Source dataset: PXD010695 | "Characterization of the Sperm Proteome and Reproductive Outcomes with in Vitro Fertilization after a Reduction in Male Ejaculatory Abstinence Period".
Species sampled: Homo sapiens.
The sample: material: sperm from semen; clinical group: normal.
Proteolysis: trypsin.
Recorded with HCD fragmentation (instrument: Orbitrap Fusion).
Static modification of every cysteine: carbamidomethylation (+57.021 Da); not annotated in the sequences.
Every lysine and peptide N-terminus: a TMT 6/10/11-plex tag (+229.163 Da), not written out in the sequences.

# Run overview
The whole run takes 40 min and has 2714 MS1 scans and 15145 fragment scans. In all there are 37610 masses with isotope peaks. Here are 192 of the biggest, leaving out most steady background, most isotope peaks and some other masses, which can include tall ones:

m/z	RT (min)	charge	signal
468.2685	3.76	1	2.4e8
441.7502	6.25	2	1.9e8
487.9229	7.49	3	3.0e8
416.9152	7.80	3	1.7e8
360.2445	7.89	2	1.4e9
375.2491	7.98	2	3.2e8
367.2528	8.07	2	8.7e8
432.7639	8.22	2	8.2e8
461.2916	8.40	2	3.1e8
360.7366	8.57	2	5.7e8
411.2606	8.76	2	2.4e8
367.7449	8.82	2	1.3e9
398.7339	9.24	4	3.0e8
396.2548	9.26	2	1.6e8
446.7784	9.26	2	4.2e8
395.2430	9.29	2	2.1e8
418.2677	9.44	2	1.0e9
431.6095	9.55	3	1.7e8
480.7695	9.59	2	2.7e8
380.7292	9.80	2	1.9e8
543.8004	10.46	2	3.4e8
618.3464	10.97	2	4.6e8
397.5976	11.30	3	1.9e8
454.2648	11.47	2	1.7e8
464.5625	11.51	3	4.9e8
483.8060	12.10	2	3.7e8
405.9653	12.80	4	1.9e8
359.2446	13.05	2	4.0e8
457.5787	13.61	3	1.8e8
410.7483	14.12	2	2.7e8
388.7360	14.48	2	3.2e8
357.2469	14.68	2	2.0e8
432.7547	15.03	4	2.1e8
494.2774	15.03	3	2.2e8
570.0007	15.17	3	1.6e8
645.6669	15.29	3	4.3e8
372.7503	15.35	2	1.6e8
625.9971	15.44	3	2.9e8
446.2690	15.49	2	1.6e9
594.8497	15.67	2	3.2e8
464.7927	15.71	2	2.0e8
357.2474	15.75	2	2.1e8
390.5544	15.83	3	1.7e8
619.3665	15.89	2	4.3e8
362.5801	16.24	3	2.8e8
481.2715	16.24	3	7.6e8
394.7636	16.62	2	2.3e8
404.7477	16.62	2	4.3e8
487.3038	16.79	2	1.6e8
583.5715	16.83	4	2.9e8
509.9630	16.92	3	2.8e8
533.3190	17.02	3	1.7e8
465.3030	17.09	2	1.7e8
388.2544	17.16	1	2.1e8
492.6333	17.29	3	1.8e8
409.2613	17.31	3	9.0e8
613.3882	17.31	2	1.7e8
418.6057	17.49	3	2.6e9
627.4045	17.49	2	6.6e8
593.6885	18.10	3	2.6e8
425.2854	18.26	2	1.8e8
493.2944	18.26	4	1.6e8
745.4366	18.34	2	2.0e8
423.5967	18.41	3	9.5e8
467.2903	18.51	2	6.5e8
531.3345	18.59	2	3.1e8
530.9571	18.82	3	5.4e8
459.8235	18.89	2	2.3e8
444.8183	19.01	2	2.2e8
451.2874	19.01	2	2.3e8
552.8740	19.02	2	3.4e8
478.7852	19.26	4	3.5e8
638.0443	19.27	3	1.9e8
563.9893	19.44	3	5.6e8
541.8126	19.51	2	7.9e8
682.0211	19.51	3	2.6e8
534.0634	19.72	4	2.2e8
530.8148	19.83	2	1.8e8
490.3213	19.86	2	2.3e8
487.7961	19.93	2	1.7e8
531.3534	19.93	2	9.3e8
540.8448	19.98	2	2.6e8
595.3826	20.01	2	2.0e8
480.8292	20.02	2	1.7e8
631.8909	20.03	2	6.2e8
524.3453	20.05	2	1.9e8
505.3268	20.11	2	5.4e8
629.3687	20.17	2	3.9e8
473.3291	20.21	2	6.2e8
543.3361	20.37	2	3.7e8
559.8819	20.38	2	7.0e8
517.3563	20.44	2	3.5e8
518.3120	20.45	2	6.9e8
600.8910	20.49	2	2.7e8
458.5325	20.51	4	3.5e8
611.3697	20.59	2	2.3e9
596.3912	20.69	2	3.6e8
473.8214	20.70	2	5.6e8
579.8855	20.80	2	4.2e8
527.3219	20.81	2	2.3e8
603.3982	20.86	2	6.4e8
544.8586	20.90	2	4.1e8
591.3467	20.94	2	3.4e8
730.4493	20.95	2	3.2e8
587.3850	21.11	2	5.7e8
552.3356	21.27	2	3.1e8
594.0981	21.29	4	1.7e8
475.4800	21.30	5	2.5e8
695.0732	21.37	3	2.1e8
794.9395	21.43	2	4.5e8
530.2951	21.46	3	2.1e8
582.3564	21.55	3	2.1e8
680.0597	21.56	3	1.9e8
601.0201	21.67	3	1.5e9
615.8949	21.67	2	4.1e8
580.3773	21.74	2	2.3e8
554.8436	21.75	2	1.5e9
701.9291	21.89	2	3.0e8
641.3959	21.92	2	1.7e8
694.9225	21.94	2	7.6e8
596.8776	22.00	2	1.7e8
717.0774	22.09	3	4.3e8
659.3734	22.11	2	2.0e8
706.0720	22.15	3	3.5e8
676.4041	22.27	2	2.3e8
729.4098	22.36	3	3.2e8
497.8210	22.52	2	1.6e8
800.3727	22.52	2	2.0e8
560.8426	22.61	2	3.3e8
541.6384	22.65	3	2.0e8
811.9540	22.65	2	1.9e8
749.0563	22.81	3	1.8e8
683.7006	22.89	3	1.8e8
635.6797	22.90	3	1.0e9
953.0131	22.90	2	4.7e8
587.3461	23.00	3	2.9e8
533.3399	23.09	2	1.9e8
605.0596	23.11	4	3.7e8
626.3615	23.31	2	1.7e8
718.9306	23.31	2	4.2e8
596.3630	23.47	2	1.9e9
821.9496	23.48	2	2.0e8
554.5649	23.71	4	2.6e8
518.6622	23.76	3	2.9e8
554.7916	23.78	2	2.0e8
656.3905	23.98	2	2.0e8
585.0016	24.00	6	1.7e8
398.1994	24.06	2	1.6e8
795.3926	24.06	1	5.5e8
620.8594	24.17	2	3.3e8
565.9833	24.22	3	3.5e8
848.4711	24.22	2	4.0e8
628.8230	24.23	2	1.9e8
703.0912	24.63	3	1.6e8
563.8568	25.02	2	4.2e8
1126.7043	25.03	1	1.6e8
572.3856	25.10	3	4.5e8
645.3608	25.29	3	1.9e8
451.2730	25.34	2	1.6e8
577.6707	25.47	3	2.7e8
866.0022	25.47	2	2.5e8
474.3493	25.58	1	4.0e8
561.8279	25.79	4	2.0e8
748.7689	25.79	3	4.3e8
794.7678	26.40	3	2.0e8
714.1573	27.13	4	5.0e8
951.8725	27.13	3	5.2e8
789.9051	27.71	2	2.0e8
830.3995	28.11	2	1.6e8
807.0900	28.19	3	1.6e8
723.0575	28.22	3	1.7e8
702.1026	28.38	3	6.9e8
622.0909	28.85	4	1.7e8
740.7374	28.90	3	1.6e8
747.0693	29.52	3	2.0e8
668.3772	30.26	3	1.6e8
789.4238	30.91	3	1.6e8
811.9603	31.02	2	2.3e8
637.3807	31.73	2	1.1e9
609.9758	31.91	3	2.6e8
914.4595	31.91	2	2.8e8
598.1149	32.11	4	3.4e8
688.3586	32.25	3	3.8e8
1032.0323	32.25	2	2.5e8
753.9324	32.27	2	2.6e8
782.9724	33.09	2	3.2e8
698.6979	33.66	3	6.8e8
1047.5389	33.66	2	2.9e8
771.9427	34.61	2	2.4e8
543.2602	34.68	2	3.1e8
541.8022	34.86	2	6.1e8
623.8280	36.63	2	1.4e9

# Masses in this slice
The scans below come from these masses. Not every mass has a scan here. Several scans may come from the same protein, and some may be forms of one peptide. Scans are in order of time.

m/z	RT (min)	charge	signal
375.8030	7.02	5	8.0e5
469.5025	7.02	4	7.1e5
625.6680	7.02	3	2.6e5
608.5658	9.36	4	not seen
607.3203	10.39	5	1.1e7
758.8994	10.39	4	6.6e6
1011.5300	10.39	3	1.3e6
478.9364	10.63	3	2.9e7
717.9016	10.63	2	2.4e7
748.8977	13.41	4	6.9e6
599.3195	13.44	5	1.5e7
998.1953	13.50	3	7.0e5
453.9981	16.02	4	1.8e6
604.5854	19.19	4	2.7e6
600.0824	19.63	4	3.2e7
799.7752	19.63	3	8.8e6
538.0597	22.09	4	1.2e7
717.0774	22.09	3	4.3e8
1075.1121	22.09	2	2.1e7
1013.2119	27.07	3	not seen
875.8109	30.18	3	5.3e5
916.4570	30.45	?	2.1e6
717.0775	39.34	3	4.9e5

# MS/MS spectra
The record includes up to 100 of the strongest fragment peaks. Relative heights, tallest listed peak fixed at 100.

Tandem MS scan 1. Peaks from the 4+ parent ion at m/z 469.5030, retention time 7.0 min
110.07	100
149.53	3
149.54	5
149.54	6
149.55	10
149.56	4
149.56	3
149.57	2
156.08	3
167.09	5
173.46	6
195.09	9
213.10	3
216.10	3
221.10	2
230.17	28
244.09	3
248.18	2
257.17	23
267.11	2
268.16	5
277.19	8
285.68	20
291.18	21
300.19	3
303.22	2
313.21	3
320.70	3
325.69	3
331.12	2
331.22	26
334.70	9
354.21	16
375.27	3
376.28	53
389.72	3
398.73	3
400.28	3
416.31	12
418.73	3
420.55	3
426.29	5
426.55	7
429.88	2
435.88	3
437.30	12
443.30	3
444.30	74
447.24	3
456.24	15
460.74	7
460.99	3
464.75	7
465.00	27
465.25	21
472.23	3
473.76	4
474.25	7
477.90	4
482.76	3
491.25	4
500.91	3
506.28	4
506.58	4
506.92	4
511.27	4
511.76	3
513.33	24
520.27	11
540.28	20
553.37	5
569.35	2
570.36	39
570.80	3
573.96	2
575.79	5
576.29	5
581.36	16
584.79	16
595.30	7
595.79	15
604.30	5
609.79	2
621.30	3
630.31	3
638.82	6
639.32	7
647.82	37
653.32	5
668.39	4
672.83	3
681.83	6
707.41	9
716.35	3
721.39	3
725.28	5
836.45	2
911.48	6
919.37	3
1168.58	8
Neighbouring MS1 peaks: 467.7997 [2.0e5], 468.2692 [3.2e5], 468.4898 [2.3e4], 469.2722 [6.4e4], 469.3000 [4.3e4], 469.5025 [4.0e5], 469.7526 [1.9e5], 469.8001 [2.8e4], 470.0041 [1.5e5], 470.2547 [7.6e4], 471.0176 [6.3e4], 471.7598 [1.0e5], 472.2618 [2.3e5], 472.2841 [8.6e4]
Proposed peptides:
1) TIHSQDQEHGHK (99%)
From: Semenogelin-2 (SEMG2, Q02383)
Ions assigned: imm H at 110.07, b2 at 444.30, y1 at 376.28, y3 at 570.36, y9^2+ at 647.82, tag ion at 230.17, prec-H2O^4+ at 465.00, b1 at 331.22, y2 at 513.33, y2^2+ at 257.17, b3^2+ at 291.18, prec-NH3^4+ at 465.25, y7^2+ at 540.28, y3^2+ at 285.68, b8^2+ at 584.79, y4^2+ at 354.21, b3 at 581.36, b6^2+ at 456.24, y8-NH3^2+ at 595.79, a2 at 416.31, b7^2+ at 520.27, y4 at 707.41, b4^2+ at 334.70, HG internal at 195.09, b8 at 1168.58, y9-H2O^2+ iso1 at 639.32, y6-NH3^2+ at 474.25, y8-H2O^2+ at 595.30, y9-H2O^2+ at 638.82, b6 at 911.48, b10^2+ at 681.83, b2-H2O at 426.29, a3 at 553.37, HG-CO internal at 167.09, b9^2+ at 653.32, y8^2+ at 604.30, b8-H2O^2+ iso1 at 576.29, b8-H2O^2+ at 575.79, y6-H2O^2+ at 473.76, b4 at 668.39, b7-H2O^2+ at 511.27, y10^3+ at 477.90, b10-H2O^2+ at 672.83, y6^2+ at 482.76, SQ internal at 216.10, b4-H2O^2+ at 325.69, b9^3+ at 435.88, b7-NH3^2+ at 511.76, b6-H2O^2+ at 447.24, b5^2+ at 398.73, y5^2+ at 418.73, b5-H2O^2+ at 389.72, y10^2+ at 716.35, QD internal at 244.09, SQD internal at 331.12, a1 at 303.22, y5 at 836.45, EH internal at 267.11

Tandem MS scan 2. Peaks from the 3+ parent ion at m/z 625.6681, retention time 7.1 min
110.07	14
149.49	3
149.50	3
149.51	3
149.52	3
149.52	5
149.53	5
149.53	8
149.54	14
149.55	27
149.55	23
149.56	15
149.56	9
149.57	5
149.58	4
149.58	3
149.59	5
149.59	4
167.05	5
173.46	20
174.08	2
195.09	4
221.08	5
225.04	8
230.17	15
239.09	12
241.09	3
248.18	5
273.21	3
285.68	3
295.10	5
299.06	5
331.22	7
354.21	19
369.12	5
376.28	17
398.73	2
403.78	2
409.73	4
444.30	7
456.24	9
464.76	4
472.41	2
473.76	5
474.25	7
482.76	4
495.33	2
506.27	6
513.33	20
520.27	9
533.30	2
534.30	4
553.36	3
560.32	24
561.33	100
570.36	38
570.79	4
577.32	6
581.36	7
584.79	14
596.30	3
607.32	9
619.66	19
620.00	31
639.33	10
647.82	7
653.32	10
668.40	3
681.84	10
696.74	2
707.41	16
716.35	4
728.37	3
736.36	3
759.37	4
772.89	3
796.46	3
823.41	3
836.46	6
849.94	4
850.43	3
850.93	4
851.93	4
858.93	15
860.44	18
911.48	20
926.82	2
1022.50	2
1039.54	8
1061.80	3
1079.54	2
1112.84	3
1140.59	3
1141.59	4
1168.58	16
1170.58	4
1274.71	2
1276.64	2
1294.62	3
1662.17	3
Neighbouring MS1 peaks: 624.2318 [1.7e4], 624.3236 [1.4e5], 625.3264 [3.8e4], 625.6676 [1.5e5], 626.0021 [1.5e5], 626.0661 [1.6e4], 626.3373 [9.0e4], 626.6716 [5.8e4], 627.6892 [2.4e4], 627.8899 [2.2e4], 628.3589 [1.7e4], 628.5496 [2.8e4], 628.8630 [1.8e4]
The same neutral mass as scan 1, in a different charge state and at about the same time. The peaks in common include that scan's y3, y3^2+, y4, y4^2+, y5, y6^2+, y9^2+ and y10^2+.
Proposed peptides:
1) TIHSQDQEHGHK (99%)
From: Semenogelin-2 (SEMG2, Q02383)
Ions assigned: y3 at 570.36, prec-NH3^3+ at 620.00, b6 at 911.48, y2 at 513.33, y4^2+ at 354.21, prec-H2O^3+ at 619.66, y1 at 376.28, y4 at 707.41, b8 at 1168.58, tag ion at 230.17, b8^2+ at 584.79, imm H at 110.07, b10^2+ at 681.84, b9^2+ at 653.32, b6^2+ at 456.24, b7^2+ at 520.27, b7 at 1039.54, y6-NH3^2+ at 474.25, b2 at 444.30, y9^2+ at 647.82, b3 at 581.36, b1 at 331.22, y5 at 836.46, y6-H2O^2+ at 473.76, a8 iso1 at 1141.59, HG internal at 195.09, y6^2+ at 482.76, y10^2+ at 716.35, y5-H2O^2+ at 409.73, b5 at 796.46, y9 at 1294.62, y11^2+ at 772.89, a8 at 1140.59, a3 at 553.36, y3^2+ at 285.68, b4 at 668.40, y7 at 1079.54, b5^2+ at 398.73

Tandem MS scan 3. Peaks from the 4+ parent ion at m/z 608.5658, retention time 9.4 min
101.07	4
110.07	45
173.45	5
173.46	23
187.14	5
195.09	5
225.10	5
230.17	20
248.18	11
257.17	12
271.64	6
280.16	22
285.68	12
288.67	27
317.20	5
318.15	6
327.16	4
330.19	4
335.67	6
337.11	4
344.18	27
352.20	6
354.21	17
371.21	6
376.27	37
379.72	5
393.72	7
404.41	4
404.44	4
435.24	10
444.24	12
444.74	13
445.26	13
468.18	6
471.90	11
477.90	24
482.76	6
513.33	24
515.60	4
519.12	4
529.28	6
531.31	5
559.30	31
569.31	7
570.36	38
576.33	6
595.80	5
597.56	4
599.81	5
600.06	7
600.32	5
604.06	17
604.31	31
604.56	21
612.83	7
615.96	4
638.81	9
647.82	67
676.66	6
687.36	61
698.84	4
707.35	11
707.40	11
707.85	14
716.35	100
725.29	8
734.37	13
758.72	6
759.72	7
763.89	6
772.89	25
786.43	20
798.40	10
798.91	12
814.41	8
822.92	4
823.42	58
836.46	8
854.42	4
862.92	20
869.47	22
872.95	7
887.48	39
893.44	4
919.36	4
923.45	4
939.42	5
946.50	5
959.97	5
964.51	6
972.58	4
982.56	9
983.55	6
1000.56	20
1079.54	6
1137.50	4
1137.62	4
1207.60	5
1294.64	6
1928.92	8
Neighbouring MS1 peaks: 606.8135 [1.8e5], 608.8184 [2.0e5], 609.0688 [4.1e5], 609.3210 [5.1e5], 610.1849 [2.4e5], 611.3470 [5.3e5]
Against scan 1, the neutral mass is about 556.25 Da heavier. Recurring here: scan 1's y3, y3^2+, y4^2+, y5, y6^2+, y9^2+, y10^2+ and y10^3+. Moved by the same mass, divided by the ion's charge: scan 1's b1 to 887.48 (b6 here), b2 to 1000.56 (b7 here), b3 to 1137.62 (b8 here), b3^2+ to 569.31 (b8^2+ here), b4^2+ to 612.83 (b9^2+ here).
Proposed peptides:
1) SQNQVTIHSQDQEHGHK (99%)
From: Semenogelin-2 (SEMG2, Q02383)
Ions assigned: y10^2+ at 716.35, y9^2+ at 647.82, b4 at 687.36, y12^2+ at 823.42, imm H at 110.07, b6 at 887.48, y3 at 570.36, y1 at 376.27, b3 at 559.30, prec-H2O^4+ iso1 at 604.31, y11^2+ at 772.89, y10^3+ at 477.90, y2 at 513.33, b6-H2O at 869.47, prec-H2O^4+ iso2 at 604.56, tag ion at 230.17, b5 at 786.43, b7 at 1000.56, b13^2+ at 862.92, y4^2+ at 354.21, prec-H2O^4+ at 604.06, y10-H2O^2+ iso1 at 707.85, b11^2+ at 734.37, b2 at 445.26, y3^2+ at 285.68, b12^2+ iso1 at 798.91, y2^2+ at 257.17, y10-H2O^2+ at 707.35, b12^2+ at 798.40, b7-H2O at 982.56, y9-H2O^2+ at 638.81, y5 at 836.46, y12-H2O^2+ at 814.41, y13^2+ at 872.95, b9^2+ at 612.83, b8^2+ at 569.31, TIH internal at 352.20, y6^2+ at 482.76, y9 at 1294.64, y6 at 964.51, HSQD internal at 468.18, y7 at 1079.54, b7-NH3 at 983.55, y11-H2O^2+ at 763.89, HS internal at 225.10, y8-NH3^2+ at 595.80, HG internal at 195.09, b15^2+ at 959.97, a3 at 531.31, b1 at 317.20, y6-H2O at 946.50, y8 at 1207.60, y11^3+ at 515.60, imm Q at 101.07, b8 at 1137.62

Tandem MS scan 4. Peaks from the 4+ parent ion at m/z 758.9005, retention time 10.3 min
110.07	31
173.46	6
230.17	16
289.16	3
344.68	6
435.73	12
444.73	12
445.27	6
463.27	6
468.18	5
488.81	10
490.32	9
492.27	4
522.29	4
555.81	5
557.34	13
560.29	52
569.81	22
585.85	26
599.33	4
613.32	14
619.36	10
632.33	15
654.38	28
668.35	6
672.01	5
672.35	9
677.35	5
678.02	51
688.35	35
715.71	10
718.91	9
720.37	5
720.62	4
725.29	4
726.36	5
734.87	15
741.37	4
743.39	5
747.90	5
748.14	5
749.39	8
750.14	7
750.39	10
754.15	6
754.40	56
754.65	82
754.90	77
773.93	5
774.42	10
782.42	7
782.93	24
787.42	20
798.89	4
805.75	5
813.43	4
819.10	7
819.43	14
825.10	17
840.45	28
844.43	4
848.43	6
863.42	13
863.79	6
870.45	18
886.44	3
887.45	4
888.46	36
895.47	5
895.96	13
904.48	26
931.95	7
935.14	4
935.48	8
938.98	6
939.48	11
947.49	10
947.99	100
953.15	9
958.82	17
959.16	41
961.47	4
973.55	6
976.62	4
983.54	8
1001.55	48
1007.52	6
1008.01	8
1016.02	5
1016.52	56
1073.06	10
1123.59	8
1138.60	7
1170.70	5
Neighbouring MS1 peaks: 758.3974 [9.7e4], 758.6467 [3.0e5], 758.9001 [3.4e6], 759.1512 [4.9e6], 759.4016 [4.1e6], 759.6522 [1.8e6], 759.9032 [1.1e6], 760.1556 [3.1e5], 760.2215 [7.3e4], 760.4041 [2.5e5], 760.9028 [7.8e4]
Proposed peptides:
1) SQN[+0.9840]QVTIHSQDQEHGHKENK (95%)
From: Semenogelin-2 (SEMG2, Q02383)
Ions assigned: y12^2+ at 947.99, prec-NH3^4+ at 754.65, prec-NH3^4+ iso1 at 754.90, prec-H2O^4+ at 754.40, y13^2+ at 1016.52, b3 at 560.29, y13^3+ at 678.02, b7 at 1001.55, b6 at 888.46, b4 at 688.35, imm H at 110.07, y7^2+ at 654.38, y10^2+ at 840.45, y6^2+ at 585.85, y11^2+ at 904.48, y9^2+ at 782.93, b8^2+ at 569.81, b5 at 787.42, b6-H2O at 870.45, y17^3+ at 825.10, tag ion at 230.17, b11^2+ at 734.87, y12^3+ at 632.33, b9^2+ at 613.32, b13^2+ at 863.42, y11-NH3^2+ at 895.96, y5^2+ at 557.34, y12-NH3^2+ at 939.48, y14^3+ at 715.71, y9-NH3^2+ at 774.42, y3 at 619.36, y4^2+ at 488.81, y14^2+ at 1073.06, y2 at 490.32, y8^2+ at 718.91, y15^2+ at 1123.59, b7-H2O at 983.54, y13-NH3^2+ at 1008.01, y15^3+ at 749.39, b14^2+ at 931.95, b8 at 1138.60, y16^3+ at 782.42, b2 at 445.27, y12-H2O^2+ at 938.98, y13-H2O^2+ at 1007.52, b10-H2O^2+ at 668.35, b18^3+ at 848.43, a7 at 973.55, y6 at 1170.70, b10^2+ at 677.35, y11-H2O^2+ at 895.47, y9-H2O^2+ at 773.93, HSQD internal at 468.18, b12^2+ at 798.89, y4 at 976.62, y9^3+ at 522.29, b19^3+ at 886.44

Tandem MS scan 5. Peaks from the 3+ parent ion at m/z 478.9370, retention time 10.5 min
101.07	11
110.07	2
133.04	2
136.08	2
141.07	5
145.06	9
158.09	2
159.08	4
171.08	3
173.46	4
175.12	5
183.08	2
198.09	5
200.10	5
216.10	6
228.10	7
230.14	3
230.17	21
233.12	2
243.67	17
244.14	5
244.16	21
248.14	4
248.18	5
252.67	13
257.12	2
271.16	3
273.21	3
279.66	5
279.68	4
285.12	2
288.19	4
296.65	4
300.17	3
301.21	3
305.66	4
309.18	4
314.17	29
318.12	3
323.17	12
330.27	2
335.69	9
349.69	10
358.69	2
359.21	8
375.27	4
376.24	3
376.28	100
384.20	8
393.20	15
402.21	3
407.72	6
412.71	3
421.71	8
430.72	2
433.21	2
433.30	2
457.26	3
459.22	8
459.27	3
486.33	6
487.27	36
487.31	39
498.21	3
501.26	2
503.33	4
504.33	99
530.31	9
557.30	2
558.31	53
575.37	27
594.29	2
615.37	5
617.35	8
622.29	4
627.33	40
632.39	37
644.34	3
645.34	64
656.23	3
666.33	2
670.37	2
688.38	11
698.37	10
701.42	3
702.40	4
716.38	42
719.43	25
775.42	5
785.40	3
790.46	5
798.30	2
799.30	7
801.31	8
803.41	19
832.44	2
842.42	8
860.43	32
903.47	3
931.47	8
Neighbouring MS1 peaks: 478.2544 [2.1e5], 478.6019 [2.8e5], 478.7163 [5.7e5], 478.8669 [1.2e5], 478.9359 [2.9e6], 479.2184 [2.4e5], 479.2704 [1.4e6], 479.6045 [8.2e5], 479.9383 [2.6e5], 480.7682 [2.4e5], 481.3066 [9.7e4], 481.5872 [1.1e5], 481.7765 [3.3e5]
Proposed peptides:
1) EQASASGAQK (99%)
From: Semenogelin-2 (SEMG2, Q02383)
Ions assigned: y1 at 376.28, y2 at 504.33, b4 at 645.34, b3 at 558.31, b5 at 716.38, b4-H2O at 627.33, y2-NH3 at 487.31, y4 at 632.39, b2 at 487.27, b7 at 860.43, y3 at 575.37, y5 at 719.43, y2-NH3^2+ at 244.16, tag ion at 230.17, b6 at 803.41, y2^2+ at 252.67, a5 at 688.38, imm Q at 101.07, b5-H2O at 698.37, SG internal at 145.06, a3 at 530.31, b1 at 359.21, a4 at 617.35, b7-H2O at 842.42, b8 at 931.47, y2-H2O at 486.33, ASG internal at 216.10, y6 at 790.46, y4-NH3 at 615.37, AS-H2O internal at 141.07, ASG-H2O internal at 198.09, QA internal at 200.10, a6 at 775.42, y3-NH3^2+ at 279.68, y3^2+ at 288.19, AS internal at 159.08, y5-NH3 at 702.40, b6-H2O at 785.40, y5-H2O at 701.42, a8 at 903.47, a2 at 459.27, a7 at 832.44, GAQ internal at 257.12

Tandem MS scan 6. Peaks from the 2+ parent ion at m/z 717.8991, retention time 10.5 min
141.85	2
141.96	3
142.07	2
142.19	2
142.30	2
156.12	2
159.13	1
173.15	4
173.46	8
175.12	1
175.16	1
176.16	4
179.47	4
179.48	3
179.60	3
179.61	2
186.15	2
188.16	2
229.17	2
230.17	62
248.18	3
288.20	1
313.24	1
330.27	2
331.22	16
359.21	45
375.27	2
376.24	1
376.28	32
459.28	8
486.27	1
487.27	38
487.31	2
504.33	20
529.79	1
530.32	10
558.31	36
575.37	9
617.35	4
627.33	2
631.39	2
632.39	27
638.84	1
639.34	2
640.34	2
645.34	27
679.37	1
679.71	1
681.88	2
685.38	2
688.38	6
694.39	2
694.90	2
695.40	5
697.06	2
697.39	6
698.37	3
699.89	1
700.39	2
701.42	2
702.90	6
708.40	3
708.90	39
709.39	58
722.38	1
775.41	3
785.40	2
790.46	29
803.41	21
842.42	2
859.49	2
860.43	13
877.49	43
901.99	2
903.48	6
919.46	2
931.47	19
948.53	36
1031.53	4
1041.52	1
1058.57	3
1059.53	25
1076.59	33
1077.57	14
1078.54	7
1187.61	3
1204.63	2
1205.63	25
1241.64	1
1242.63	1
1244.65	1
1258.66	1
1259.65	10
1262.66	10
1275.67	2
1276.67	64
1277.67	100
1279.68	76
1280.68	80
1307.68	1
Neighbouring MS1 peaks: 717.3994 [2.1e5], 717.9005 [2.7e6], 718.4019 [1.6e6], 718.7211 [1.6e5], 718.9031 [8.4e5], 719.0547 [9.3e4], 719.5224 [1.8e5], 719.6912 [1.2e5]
The same neutral mass as scan 5, at another charge and at about the same time. The peaks in common include that scan's b6, b7, b8, y1, y2, y3, y4 and y6.
Proposed peptides:
1) EQASASGAQK (99%)
From: Semenogelin-2 (SEMG2, Q02383)
Ions assigned: tag ion at 230.17, prec-NH3^2+ at 709.39, b1 at 359.21, y7 at 877.49, prec-H2O^2+ at 708.90, b2 at 487.27, y8 at 948.53, b3 at 558.31, y9 at 1076.59, y1 at 376.28, y6 at 790.46, b4 at 645.34, y4 at 632.39, b9 at 1059.53, b6 at 803.41, y2 at 504.33, b8 at 931.47, a1 at 331.22, b7 at 860.43, a3 at 530.32, y3 at 575.37, a2 at 459.28, a4 at 617.35, a9 at 1031.53, b5-H2O at 698.37, y9-H2O at 1058.57, a6 at 775.41, y2-NH3 at 487.31, b4-H2O at 627.33, y5-H2O at 701.42, b7-H2O at 842.42, y7-H2O at 859.49, b6-H2O at 785.40, b9-H2O at 1041.52, y9-H2O^2+ at 529.79

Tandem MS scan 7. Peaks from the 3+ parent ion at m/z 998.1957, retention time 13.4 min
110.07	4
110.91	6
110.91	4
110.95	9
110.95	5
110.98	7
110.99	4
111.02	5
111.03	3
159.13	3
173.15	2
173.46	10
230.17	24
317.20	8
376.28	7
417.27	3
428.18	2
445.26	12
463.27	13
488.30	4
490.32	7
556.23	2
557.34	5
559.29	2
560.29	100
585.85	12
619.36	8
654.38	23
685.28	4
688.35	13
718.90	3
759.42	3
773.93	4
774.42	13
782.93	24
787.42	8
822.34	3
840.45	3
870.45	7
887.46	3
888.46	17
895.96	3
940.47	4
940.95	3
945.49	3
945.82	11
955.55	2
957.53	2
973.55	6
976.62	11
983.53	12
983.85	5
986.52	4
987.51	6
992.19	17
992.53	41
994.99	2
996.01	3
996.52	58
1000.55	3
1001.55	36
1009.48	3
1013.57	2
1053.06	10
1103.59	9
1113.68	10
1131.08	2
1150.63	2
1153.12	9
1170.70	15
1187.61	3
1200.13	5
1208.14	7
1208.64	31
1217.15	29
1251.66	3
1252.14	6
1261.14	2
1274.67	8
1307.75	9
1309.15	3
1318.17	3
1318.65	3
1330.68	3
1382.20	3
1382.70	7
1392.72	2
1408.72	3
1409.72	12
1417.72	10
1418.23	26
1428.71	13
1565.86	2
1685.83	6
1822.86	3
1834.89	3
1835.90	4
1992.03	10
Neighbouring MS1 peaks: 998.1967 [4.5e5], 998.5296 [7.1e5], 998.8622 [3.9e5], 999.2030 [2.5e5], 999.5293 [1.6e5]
Proposed peptides:
1) SQN[+0.9840]QVTIPSQDQEHGHKENK (99%)
From: Semenogelin-2 (SEMG2, Q02383)
Ions assigned: b3 at 560.29, y13^2+ at 996.52, prec-NH3^3+ at 992.53, b7 at 1001.55, y17-NH3^2+ at 1208.64, y17^2+ at 1217.15, y9^2+ at 782.93, tag ion at 230.17, y7^2+ at 654.38, b6 at 888.46, prec-H2O^3+ at 992.19, y6 at 1170.70, b4 at 688.35, y9-NH3^2+ at 774.42, b11 at 1428.71, b2 at 445.26, b7-H2O at 983.53, y6^2+ at 585.85, y4 at 976.62, y5 at 1113.68, y13 at 1992.03, y14^2+ at 1053.06, y15^2+ at 1103.59, y16^2+ at 1153.12, y7 at 1307.75, b1 at 317.20, b5 at 787.42, y3 at 619.36, y18^2+ at 1274.67, y17-H2O^2+ at 1208.14, y2 at 490.32, y1 at 376.28, b6-H2O at 870.45, y13-H2O^2+ at 987.51, b18^2+ at 1252.14, b13 at 1685.83, a7 at 973.55, y5^2+ at 557.34, y9-H2O^2+ at 773.93, imm H at 110.07, PSQDQE internal at 685.28, y10^2+ at 840.45, a2 at 417.27, b19^2+ at 1309.15, b17^2+ at 1187.61, y8^2+ at 718.90, y11-NH3^2+ at 895.96, a5 at 759.42, b14 at 1822.86, PSQD internal at 428.18, PSQDQ internal at 556.23

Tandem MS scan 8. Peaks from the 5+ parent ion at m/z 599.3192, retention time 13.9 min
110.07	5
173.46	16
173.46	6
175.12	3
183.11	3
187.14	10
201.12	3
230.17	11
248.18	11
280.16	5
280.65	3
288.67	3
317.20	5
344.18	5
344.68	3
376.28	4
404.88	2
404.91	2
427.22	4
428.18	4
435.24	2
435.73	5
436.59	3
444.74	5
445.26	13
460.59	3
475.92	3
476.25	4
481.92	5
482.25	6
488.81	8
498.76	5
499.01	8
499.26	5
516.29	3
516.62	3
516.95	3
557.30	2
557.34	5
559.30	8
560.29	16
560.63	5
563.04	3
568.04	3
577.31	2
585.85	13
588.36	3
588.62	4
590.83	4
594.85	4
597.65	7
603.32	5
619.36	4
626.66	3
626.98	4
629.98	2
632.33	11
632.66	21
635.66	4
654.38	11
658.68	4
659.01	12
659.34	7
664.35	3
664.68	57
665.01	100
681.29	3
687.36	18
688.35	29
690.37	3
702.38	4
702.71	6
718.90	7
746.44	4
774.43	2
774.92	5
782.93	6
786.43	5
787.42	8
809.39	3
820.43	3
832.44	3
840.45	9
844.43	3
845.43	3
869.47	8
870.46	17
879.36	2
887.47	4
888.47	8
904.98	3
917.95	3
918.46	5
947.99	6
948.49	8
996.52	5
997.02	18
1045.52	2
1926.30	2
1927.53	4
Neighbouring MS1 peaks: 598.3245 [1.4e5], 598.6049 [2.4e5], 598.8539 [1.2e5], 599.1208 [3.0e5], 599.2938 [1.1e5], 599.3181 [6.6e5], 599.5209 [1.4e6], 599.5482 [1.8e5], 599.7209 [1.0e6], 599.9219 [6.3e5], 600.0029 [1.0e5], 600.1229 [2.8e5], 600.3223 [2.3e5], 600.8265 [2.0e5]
The same neutral mass as scan 7, in a different charge state. Shared peaks include that scan's y3, y5^2+, y6^2+, y7^2+, y8^2+, y9^2+, y10^2+ and y13^2+.
Proposed peptides:
1) SQN[+0.9840]QVTIPSQDQEHGHKENK (85%)
2) SQNQ[+0.9840]VTIPSQDQEHGHKENK (5%)
From: Semenogelin-2 (SEMG2, Q02383)
Ions assigned (best match): y13^3+ iso1 at 665.01, y13^3+ at 664.68, b4 at 688.35, y12^3+ iso1 at 632.66, b6-H2O at 870.46, b3 at 560.29, y6^2+ at 585.85, b2 at 445.26, tag ion at 230.17, y12^3+ at 632.33, y7^2+ at 654.38, y10^2+ at 840.45, y12^2+ iso1 at 948.49, b5 at 787.42, b6 at 888.47, y4^2+ at 488.81, y8^2+ at 718.90, y9^2+ at 782.93, y14^3+ iso1 at 702.71, y12^2+ at 947.99, b1 at 317.20, imm H at 110.07, y11^3+ at 603.32, y13^2+ at 996.52, y5^2+ at 557.34, y10^3+ at 560.63, PSQD internal at 428.18, y1 at 376.28, y14^3+ at 702.38, y3 at 619.36, y7^3+ at 436.59, y9-NH3^2+ at 774.43

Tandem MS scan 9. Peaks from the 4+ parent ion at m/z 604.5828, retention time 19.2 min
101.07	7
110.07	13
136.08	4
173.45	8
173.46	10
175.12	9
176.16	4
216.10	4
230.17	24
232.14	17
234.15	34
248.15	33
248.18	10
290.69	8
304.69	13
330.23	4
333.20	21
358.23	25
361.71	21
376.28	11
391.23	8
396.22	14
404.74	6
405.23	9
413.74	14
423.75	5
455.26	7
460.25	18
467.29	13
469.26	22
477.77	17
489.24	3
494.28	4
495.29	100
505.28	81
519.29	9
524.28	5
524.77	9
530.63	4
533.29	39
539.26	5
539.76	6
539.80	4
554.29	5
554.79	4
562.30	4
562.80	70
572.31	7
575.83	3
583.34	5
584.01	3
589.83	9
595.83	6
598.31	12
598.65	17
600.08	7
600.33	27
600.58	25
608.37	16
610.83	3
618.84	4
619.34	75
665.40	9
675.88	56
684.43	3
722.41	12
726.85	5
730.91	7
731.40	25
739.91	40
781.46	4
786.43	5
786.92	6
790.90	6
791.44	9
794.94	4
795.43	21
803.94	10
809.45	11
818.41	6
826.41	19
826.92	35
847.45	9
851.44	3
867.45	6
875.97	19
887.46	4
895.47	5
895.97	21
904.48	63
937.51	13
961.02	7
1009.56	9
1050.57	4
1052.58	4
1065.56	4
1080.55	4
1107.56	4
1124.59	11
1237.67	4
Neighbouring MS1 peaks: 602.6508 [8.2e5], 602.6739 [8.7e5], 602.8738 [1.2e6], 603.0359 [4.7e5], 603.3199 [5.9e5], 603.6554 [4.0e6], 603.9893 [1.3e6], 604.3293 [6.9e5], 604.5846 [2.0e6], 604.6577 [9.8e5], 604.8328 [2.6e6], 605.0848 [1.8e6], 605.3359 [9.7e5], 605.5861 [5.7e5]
Proposed peptides:
1) QHLGGSQQLLN[+0.9840]YKQEGR (99%)
From: Semenogelin-2 (SEMG2, Q02383)
Ions assigned: b2 at 495.29, y6^2+ at 505.28, y8^2+ at 619.34, y7^2+ at 562.80, y14^2+ at 904.48, y9^2+ at 675.88, y10^2+ at 739.91, b8^2+ at 533.29, b2^2+ at 248.15, prec-NH3^4+ at 600.33, y10-NH3^2+ at 731.40, prec-NH3^4+ iso1 at 600.58, b1 at 358.23, tag ion at 230.17, b7^2+ at 469.26, y11-NH3^2+ at 795.43, y14-NH3^2+ at 895.97, b4^2+ at 333.20, b5^2+ at 361.71, y13^2+ at 875.97, b7-H2O^2+ at 460.25, y2 at 232.14, b3 at 608.37, b6-H2O^2+ at 396.22, b3^2+ at 304.69, imm H at 110.07, a2 at 467.29, b7 at 937.51, b5 at 722.41, b6 at 809.45, y7 at 1124.59, y11^2+ at 803.94, y6 at 1009.56, b9^2+ at 589.83, b6^2+ at 405.23, b4 at 665.40, b8-NH3^2+ at 524.77, y1 at 175.12, y12^2+ at 847.45, y10-H2O^2+ at 730.91, prec-H2O^4+ at 600.08, imm Q at 101.07, y15^2+ at 961.02, y13-NH3^2+ at 867.45, y5^2+ at 423.75, y14-H2O^2+ at 895.47, b8-H2O^2+ at 524.28, a6 at 781.46, y11-H2O^2+ at 794.94, a1 at 330.23, SQ internal at 216.10, imm Y at 136.08, y8 at 1237.67, b8 at 1065.56, y7-NH3 at 1107.56, y4 at 489.24, y8-NH3^2+ at 610.83

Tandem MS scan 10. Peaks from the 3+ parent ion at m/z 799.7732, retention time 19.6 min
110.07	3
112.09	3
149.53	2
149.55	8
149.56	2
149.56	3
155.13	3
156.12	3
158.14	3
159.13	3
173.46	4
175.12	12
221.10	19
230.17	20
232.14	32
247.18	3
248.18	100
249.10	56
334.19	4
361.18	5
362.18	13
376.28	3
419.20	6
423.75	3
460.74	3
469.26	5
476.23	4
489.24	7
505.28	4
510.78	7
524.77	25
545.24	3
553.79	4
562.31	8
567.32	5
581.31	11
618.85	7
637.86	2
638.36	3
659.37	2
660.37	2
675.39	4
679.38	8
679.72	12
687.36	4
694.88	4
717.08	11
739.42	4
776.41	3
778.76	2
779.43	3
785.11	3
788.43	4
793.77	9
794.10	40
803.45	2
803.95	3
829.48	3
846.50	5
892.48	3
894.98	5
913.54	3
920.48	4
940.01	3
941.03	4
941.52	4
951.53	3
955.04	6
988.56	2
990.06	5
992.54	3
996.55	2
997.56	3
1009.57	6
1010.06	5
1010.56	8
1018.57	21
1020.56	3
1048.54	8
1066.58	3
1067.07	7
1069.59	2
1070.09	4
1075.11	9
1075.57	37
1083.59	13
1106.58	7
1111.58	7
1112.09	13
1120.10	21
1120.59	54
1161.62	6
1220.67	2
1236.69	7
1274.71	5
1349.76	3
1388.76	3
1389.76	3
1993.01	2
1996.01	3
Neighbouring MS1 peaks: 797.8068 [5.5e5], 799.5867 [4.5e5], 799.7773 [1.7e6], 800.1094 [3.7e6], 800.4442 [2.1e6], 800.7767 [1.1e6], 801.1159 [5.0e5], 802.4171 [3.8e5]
Proposed peptides:
1) Q[-17.0265]HLGGSQQLLNYKQEGR (45%)
2) QHLGGSQ[-17.0265]QLLNYKQEGR (15%)
From: Semenogelin-2 (SEMG2, Q02383), if the peptide is right
Ions assigned (best match): prec-NH3^3+ at 794.10, y2 at 232.14, b8^2+ at 524.77, tag ion at 230.17, b15^2+ at 1083.59, y1 at 175.12, b9^2+ at 581.31, prec-H2O^3+ at 793.77, y7^2+ at 562.31, b14-NH3^2+ at 1010.56, b8 at 1048.54, y8 at 1236.69, y8^2+ at 618.85, y4 at 489.24, y7-NH3 at 1106.58, y6 at 1009.57, b13^2+ at 955.04, b9 at 1161.62, b14-H2O^2+ at 1010.06, y5 at 846.50, y14-H2O^2+ at 894.98, b10 at 1274.71, y3 at 361.18, y6^2+ at 505.28, b11^2+ at 694.88, y9^2+ at 675.39, y10^2+ at 739.42, b7 at 920.48, y7-NH3^2+ at 553.79, imm H at 110.07, y5-NH3 at 829.48, y6-NH3 at 992.54, b7^2+ at 460.74, b11 iso1 at 1389.76, b11 at 1388.76, b12^2+ at 776.41, b10^2+ iso1 at 638.36, y15-H2O^2+ at 951.53, y5^2+ at 423.75, imm R-NH3 at 112.09, y16-NH3^2+ at 1020.56, y11^2+ iso1 at 803.95, b10^2+ at 637.86, y11^2+ at 803.45

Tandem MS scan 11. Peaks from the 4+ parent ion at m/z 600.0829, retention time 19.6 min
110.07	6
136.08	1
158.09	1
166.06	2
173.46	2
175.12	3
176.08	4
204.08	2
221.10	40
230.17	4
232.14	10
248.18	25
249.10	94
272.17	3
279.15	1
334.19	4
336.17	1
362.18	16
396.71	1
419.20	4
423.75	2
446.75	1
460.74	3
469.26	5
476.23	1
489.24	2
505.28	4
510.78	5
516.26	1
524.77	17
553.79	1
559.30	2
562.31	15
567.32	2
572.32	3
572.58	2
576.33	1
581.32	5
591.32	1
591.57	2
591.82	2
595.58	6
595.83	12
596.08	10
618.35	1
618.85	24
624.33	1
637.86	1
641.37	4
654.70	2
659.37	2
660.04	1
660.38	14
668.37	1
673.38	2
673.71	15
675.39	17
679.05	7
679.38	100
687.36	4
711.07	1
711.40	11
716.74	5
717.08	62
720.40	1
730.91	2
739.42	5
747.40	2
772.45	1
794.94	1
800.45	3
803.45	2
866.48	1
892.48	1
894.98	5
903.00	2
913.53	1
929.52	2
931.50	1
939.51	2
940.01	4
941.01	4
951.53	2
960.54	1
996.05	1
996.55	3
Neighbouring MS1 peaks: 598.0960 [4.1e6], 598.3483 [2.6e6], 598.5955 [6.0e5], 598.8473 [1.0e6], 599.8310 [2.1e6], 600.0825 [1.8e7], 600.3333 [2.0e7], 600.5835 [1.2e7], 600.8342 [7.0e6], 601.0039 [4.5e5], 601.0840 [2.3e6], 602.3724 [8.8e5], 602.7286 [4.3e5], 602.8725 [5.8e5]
Against scan 9, the neutral mass is about 18.00 Da lighter. Shared peaks include scan 9's y1, y2, y4, y5^2+ and y6^2+.
Proposed peptides:
1) Q[-17.0265]HLGGSQQLLNYKQEGR (55%)
2) QHLGGSQ[-17.0265]QLLNYKQEGR (10%)
3) QHLGGSQQ[-17.0265]LLNYKQEGR (5%)
From: Semenogelin-2 (SEMG2, Q02383), if the peptide is right
Ions assigned (best match): y8^2+ at 618.85, y9^2+ at 675.39, b8^2+ at 524.77, y7^2+ at 562.31, prec-NH3^4+ at 595.83, prec-NH3^4+ iso1 at 596.08, y2 at 232.14, imm H at 110.07, prec-H2O^4+ at 595.58, b9^2+ at 581.32, y10^2+ at 739.42, y14-H2O^2+ at 894.98, tag ion at 230.17, y6^2+ at 505.28, y1 at 175.12, b7^2+ at 460.74, y10-NH3^2+ at 730.91, y15-H2O^2+ at 951.53, y4 at 489.24, y5^2+ at 423.75, y11^2+ at 803.45, y11-NH3^2+ at 794.94, y7-NH3^2+ at 553.79, b6^2+ at 396.71, y13-H2O^2+ at 866.48, b8-NH3^2+ at 516.26, y1-NH3 at 158.09, imm Y at 136.08, b10^2+ at 637.86

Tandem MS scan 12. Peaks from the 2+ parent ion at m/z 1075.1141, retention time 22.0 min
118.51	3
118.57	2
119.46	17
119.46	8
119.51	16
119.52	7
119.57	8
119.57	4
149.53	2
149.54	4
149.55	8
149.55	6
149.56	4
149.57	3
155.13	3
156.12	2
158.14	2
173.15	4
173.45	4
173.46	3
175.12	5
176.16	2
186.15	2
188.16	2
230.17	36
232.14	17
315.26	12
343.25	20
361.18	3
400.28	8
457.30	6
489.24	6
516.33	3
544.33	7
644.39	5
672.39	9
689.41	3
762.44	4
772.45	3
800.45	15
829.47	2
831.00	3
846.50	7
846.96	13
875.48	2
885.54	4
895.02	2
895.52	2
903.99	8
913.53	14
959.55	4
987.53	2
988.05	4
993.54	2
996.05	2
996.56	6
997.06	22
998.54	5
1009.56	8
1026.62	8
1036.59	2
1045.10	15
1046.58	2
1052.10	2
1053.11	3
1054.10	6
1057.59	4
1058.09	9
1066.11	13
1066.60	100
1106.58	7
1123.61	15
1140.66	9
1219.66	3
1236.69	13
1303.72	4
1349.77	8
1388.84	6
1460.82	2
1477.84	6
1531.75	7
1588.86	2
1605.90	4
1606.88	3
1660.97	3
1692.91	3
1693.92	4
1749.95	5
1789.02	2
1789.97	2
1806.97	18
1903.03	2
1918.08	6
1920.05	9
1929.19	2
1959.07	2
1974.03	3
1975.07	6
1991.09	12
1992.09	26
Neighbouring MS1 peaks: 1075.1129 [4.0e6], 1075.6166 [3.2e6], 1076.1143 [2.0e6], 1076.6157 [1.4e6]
Against scan 9, this peptide measures about 266.09 Da lighter. The peaks in common include that scan's y1, y2, y4 and y6.
Proposed peptides:
1) LGGSQQLLNYKQEGR (99%)
From: Semenogelin-2 (SEMG2, Q02383)
Ions assigned: prec-NH3^2+ at 1066.60, tag ion at 230.17, b1 at 343.25, y14 at 1806.97, y2 at 232.14, y7 at 1123.61, b6 at 800.45, b7 at 913.53, y8 at 1236.69, prec-H2O^2+ at 1066.11, y12^2+ at 846.96, a1 at 315.26, b9 at 1140.66, b5 at 672.39, b8 at 1026.62, y6 at 1009.56, y9 at 1349.77, y14^2+ at 903.99, b2 at 400.28, b4 at 544.33, y7-NH3 at 1106.58, y5 at 846.50, y10 at 1477.84, b13 at 1918.08, b3 at 457.30, y4 at 489.24, a5 at 644.39, y1 at 175.12, y13 at 1749.95, b14^2+ at 988.05, b13^2+ at 959.55, b10 at 1303.72, y11 at 1605.90, y12 iso1 at 1693.92, a7 at 885.54, b11 at 1660.97, y12 at 1692.91, y8-NH3 at 1219.66, a6 at 772.45, a4 at 516.33, y3 at 361.18, b11^2+ at 831.00, b7-H2O at 895.52, y13^2+ at 875.48, y5-NH3 at 829.47, y10-NH3 at 1460.82, b12^2+ at 895.02, y11-NH3 at 1588.86, b12 at 1789.02

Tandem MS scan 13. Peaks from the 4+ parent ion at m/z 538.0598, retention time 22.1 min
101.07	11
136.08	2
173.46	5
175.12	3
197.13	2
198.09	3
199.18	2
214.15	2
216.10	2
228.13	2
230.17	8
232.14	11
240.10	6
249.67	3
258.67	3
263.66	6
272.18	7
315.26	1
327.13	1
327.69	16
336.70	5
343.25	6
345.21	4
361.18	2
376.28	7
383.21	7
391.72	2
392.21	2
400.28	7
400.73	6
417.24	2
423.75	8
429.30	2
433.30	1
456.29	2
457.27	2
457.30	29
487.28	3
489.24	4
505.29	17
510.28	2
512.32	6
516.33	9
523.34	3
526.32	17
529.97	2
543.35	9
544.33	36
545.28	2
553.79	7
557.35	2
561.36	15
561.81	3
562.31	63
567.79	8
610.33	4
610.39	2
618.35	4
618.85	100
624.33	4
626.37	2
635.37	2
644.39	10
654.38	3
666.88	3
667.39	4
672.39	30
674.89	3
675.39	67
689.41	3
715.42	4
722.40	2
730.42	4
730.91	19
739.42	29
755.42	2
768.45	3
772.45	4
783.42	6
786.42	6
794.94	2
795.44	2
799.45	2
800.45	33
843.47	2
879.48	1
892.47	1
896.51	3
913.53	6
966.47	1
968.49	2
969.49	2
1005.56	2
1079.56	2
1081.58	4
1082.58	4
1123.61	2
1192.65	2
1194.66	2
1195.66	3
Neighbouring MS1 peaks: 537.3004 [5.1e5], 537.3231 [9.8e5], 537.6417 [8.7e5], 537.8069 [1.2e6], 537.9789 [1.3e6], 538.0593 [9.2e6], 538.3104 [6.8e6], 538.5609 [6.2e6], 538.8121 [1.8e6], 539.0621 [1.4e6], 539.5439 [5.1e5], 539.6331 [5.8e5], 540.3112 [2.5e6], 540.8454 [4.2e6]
Same neutral mass as scan 12, in a different charge state and at about the same time. Shared peaks include that scan's b5, b6, b7, y1, y2, y3, y4 and y7.
Proposed peptides:
1) LGGSQQLLNYKQEGR (99%)
From: Semenogelin-2 (SEMG2, Q02383)
Ions assigned: y8^2+ at 618.85, y9^2+ at 675.39, y7^2+ at 562.31, b4 at 544.33, b6 at 800.45, b5 at 672.39, y10^2+ at 739.42, b3 at 457.30, y10-NH3^2+ at 730.91, y6^2+ at 505.29, b4-H2O at 526.32, imm Q at 101.07, y2 at 232.14, a5 at 644.39, a4 at 516.33, tag ion at 230.17, y5^2+ at 423.75, y7-NH3^2+ at 553.79, b2 at 400.28, b7 at 913.53, b1 at 343.25, b6-NH3 at 783.42, a6 at 772.45, y4 at 489.24, y8-NH3^2+ at 610.33, y10-H2O^2+ at 730.42, SQ-H2O internal at 198.09, b7-NH3 at 896.51, y1 at 175.12, b5-H2O at 654.38, y9-NH3^2+ at 666.88, y3 at 361.18, NYK internal at 635.37, y11-NH3^2+ iso1 at 795.44, a3 at 429.30, imm Y at 136.08, y11-NH3^2+ at 794.94, LN internal at 228.13, SQ internal at 216.10, y7 at 1123.61, a1 at 315.26

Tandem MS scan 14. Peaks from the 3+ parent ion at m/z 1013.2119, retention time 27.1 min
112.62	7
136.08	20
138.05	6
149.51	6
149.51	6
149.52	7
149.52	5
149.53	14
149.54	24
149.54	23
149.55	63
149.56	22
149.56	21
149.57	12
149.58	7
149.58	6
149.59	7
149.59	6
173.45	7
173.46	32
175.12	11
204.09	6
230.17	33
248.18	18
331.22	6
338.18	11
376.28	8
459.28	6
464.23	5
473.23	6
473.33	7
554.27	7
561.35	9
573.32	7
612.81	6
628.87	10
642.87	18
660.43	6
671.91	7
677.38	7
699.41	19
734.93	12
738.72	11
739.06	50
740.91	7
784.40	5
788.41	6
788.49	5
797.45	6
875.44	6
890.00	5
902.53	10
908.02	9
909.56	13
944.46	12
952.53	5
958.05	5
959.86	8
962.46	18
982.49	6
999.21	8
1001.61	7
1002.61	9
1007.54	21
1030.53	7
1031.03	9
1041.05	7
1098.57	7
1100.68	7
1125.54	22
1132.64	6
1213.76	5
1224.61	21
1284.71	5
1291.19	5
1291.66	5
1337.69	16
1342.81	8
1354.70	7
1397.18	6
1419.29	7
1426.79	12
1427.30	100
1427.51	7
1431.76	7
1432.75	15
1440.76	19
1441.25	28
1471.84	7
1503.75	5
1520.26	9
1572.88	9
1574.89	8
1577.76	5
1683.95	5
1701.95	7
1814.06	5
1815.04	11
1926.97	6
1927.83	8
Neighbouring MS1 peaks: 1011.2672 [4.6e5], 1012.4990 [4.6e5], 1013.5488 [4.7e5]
Proposed peptides:
1) TQGGSQSSYVLQTEELVVNKQQR (90%)
From: Semenogelin-2 (SEMG2, Q02383)
Ions assigned: tag ion at 230.17, b9 at 1125.54, b10 at 1224.61, prec-NH3^3+ at 1007.54, imm Y at 136.08, b8 at 962.46, b11 at 1337.69, b8-H2O at 944.46, y1 at 175.12, y5 at 902.53, y11 at 1572.88, y9 at 1342.81, b4 at 573.32, y7 at 1100.68, y10 at 1471.84, y9^2+ at 671.91, y6 at 1001.61, b7 at 875.44, b6 at 788.41, b2 at 459.28, b1 at 331.22, y12-NH3 at 1683.95, y4 at 788.49, y13 at 1814.06, y8 at 1213.76

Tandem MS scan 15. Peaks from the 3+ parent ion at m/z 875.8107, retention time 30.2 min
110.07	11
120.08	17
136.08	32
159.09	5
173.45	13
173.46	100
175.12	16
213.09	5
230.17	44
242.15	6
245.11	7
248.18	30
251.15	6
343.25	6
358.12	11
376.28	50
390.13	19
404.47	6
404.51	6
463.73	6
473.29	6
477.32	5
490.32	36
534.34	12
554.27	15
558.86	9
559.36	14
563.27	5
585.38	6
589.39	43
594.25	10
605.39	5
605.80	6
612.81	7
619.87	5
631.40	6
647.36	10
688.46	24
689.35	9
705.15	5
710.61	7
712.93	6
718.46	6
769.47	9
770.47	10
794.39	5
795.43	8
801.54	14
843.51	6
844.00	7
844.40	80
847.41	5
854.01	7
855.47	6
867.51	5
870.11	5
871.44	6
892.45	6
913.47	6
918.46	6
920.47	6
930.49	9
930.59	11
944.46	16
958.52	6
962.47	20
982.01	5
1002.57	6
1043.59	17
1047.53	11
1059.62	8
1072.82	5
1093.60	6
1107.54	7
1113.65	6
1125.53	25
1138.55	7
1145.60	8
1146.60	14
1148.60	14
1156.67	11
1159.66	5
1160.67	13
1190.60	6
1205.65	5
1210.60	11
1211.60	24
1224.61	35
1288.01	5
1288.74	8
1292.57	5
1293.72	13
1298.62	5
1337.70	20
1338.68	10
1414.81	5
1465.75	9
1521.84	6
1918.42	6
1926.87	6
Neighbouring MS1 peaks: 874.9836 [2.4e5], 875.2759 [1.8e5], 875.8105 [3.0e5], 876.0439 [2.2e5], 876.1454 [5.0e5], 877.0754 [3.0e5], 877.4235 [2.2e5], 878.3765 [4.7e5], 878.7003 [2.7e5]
Relative to scan 14, the neutral mass is about 412.20 Da lighter. Shared peaks include that scan's b8, b9, b10 and b11. Moved by the same mass: that scan's y7 to 688.46 (y4 here), y9 to 930.59 (y6 here), y10 to 1059.62 (y7 here), y11 to 1160.67 (y8 here).
Proposed peptides:
1) TQGGSQSSYVLQTEELVVNK (99%)
From: Semenogelin-2 (SEMG2, Q02383)
Ions assigned: y1 at 376.28, tag ion at 230.17, y3 at 589.39, y2 at 490.32, b10 at 1224.61, imm Y at 136.08, b9 at 1125.53, y4 at 688.46, b8 at 962.47, b11 at 1337.70, b8-H2O at 944.46, y5 at 801.54, y8 at 1160.67, y6 at 930.59, b12 at 1465.75, y7 at 1059.62, y9 at 1288.74, b9-H2O at 1107.54, y2-NH3 at 473.29

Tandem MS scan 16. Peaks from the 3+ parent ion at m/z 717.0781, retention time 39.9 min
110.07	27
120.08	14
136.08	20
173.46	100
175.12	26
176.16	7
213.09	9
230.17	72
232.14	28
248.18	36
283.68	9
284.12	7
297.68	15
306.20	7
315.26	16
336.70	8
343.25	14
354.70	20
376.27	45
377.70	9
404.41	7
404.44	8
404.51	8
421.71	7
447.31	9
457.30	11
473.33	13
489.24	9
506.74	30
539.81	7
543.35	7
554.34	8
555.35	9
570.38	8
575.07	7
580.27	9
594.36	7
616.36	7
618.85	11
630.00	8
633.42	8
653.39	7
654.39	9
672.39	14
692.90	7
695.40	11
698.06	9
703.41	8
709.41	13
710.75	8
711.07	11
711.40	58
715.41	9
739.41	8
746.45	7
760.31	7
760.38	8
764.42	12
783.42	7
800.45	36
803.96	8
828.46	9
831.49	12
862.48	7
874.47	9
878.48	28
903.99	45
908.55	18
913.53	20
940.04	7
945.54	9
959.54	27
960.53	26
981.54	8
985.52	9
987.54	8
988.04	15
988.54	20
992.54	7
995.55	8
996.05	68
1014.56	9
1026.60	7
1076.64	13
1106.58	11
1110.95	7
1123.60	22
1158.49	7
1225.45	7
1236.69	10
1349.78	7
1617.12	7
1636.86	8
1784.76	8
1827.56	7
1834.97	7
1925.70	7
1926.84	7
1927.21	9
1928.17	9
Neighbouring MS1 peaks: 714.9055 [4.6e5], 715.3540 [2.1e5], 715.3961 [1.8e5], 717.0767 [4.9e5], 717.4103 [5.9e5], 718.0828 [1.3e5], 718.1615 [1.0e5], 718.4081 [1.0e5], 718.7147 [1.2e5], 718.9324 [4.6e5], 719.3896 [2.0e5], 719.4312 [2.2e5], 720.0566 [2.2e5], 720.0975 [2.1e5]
Same neutral mass as scan 12, at another charge, but 18 min later. Shared peaks include scan 12's b13^2+, y1, y2, y4, y7, y8, y9 and y14^2+.
Proposed peptides:
1) LGGSQQLLNYKQEGR (99%)
From: Semenogelin-2 (SEMG2, Q02383)
Ions assigned: tag ion at 230.17, prec-NH3^3+ at 711.40, y14^2+ at 903.99, b6 at 800.45, y2 at 232.14, b13^2+ at 959.54, y1 at 175.12, y7 at 1123.60, imm Y at 136.08, b7 at 913.53, a1 at 315.26, b1 at 343.25, b5 at 672.39, prec-H2O^3+ at 711.07, y8^2+ at 618.85, y7-NH3 at 1106.58, b3 at 457.30, y8 at 1236.69, y4 at 489.24, y10^2+ at 739.41, b6-NH3 at 783.42, y9 at 1349.78, y6-NH3 at 992.54, b8 at 1026.60

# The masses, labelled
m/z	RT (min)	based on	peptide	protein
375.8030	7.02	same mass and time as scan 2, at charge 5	TIHSQDQEHGHK	SEMG2
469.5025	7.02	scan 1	TIHSQDQEHGHK	SEMG2
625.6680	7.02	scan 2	TIHSQDQEHGHK	SEMG2
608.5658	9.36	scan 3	SQNQVTIHSQDQEHGHK	SEMG2
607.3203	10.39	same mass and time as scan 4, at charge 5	SQN[+0.9840]QVTIHSQDQEHGHKENK	SEMG2
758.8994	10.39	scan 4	SQN[+0.9840]QVTIHSQDQEHGHKENK	SEMG2
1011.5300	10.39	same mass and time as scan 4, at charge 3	SQN[+0.9840]QVTIHSQDQEHGHKENK	SEMG2
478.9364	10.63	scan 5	EQASASGAQK	SEMG2
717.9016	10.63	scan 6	EQASASGAQK	SEMG2
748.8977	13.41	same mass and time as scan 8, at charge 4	SQN[+0.9840]QVTIPSQDQEHGHKENK (site uncertain)	SEMG2
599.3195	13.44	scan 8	SQN[+0.9840]QVTIPSQDQEHGHKENK (site uncertain)	SEMG2
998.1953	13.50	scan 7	SQN[+0.9840]QVTIPSQDQEHGHKENK	SEMG2
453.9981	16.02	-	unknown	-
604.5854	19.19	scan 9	QHLGGSQQLLN[+0.9840]YKQEGR	SEMG2
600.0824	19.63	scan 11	Q[-17.0265]HLGGSQQLLNYKQEGR (uncertain)	SEMG2, if the peptide is right
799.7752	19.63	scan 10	Q[-17.0265]HLGGSQQLLNYKQEGR (only a guess)	SEMG2, if the peptide is right
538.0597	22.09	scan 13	LGGSQQLLNYKQEGR	SEMG2
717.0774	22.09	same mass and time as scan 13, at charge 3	LGGSQQLLNYKQEGR	SEMG2
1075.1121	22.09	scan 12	LGGSQQLLNYKQEGR	SEMG2
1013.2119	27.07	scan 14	TQGGSQSSYVLQTEELVVNKQQR	SEMG2
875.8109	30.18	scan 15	TQGGSQSSYVLQTEELVVNK	SEMG2
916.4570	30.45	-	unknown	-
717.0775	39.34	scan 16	LGGSQQLLNYKQEGR	SEMG2

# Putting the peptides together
- Scans 1, 2, 3, 4, 5, 6, 7, 8, 9, 12, 13, 14, 15 and 16: 9 peptides of Semenogelin-2 (SEMG2, Q02383). These scans cover residues 98-114, 174-183, 186-208, 326-345 and 446-465 of its 582 residues. Scans 10 and 11 may belong here too.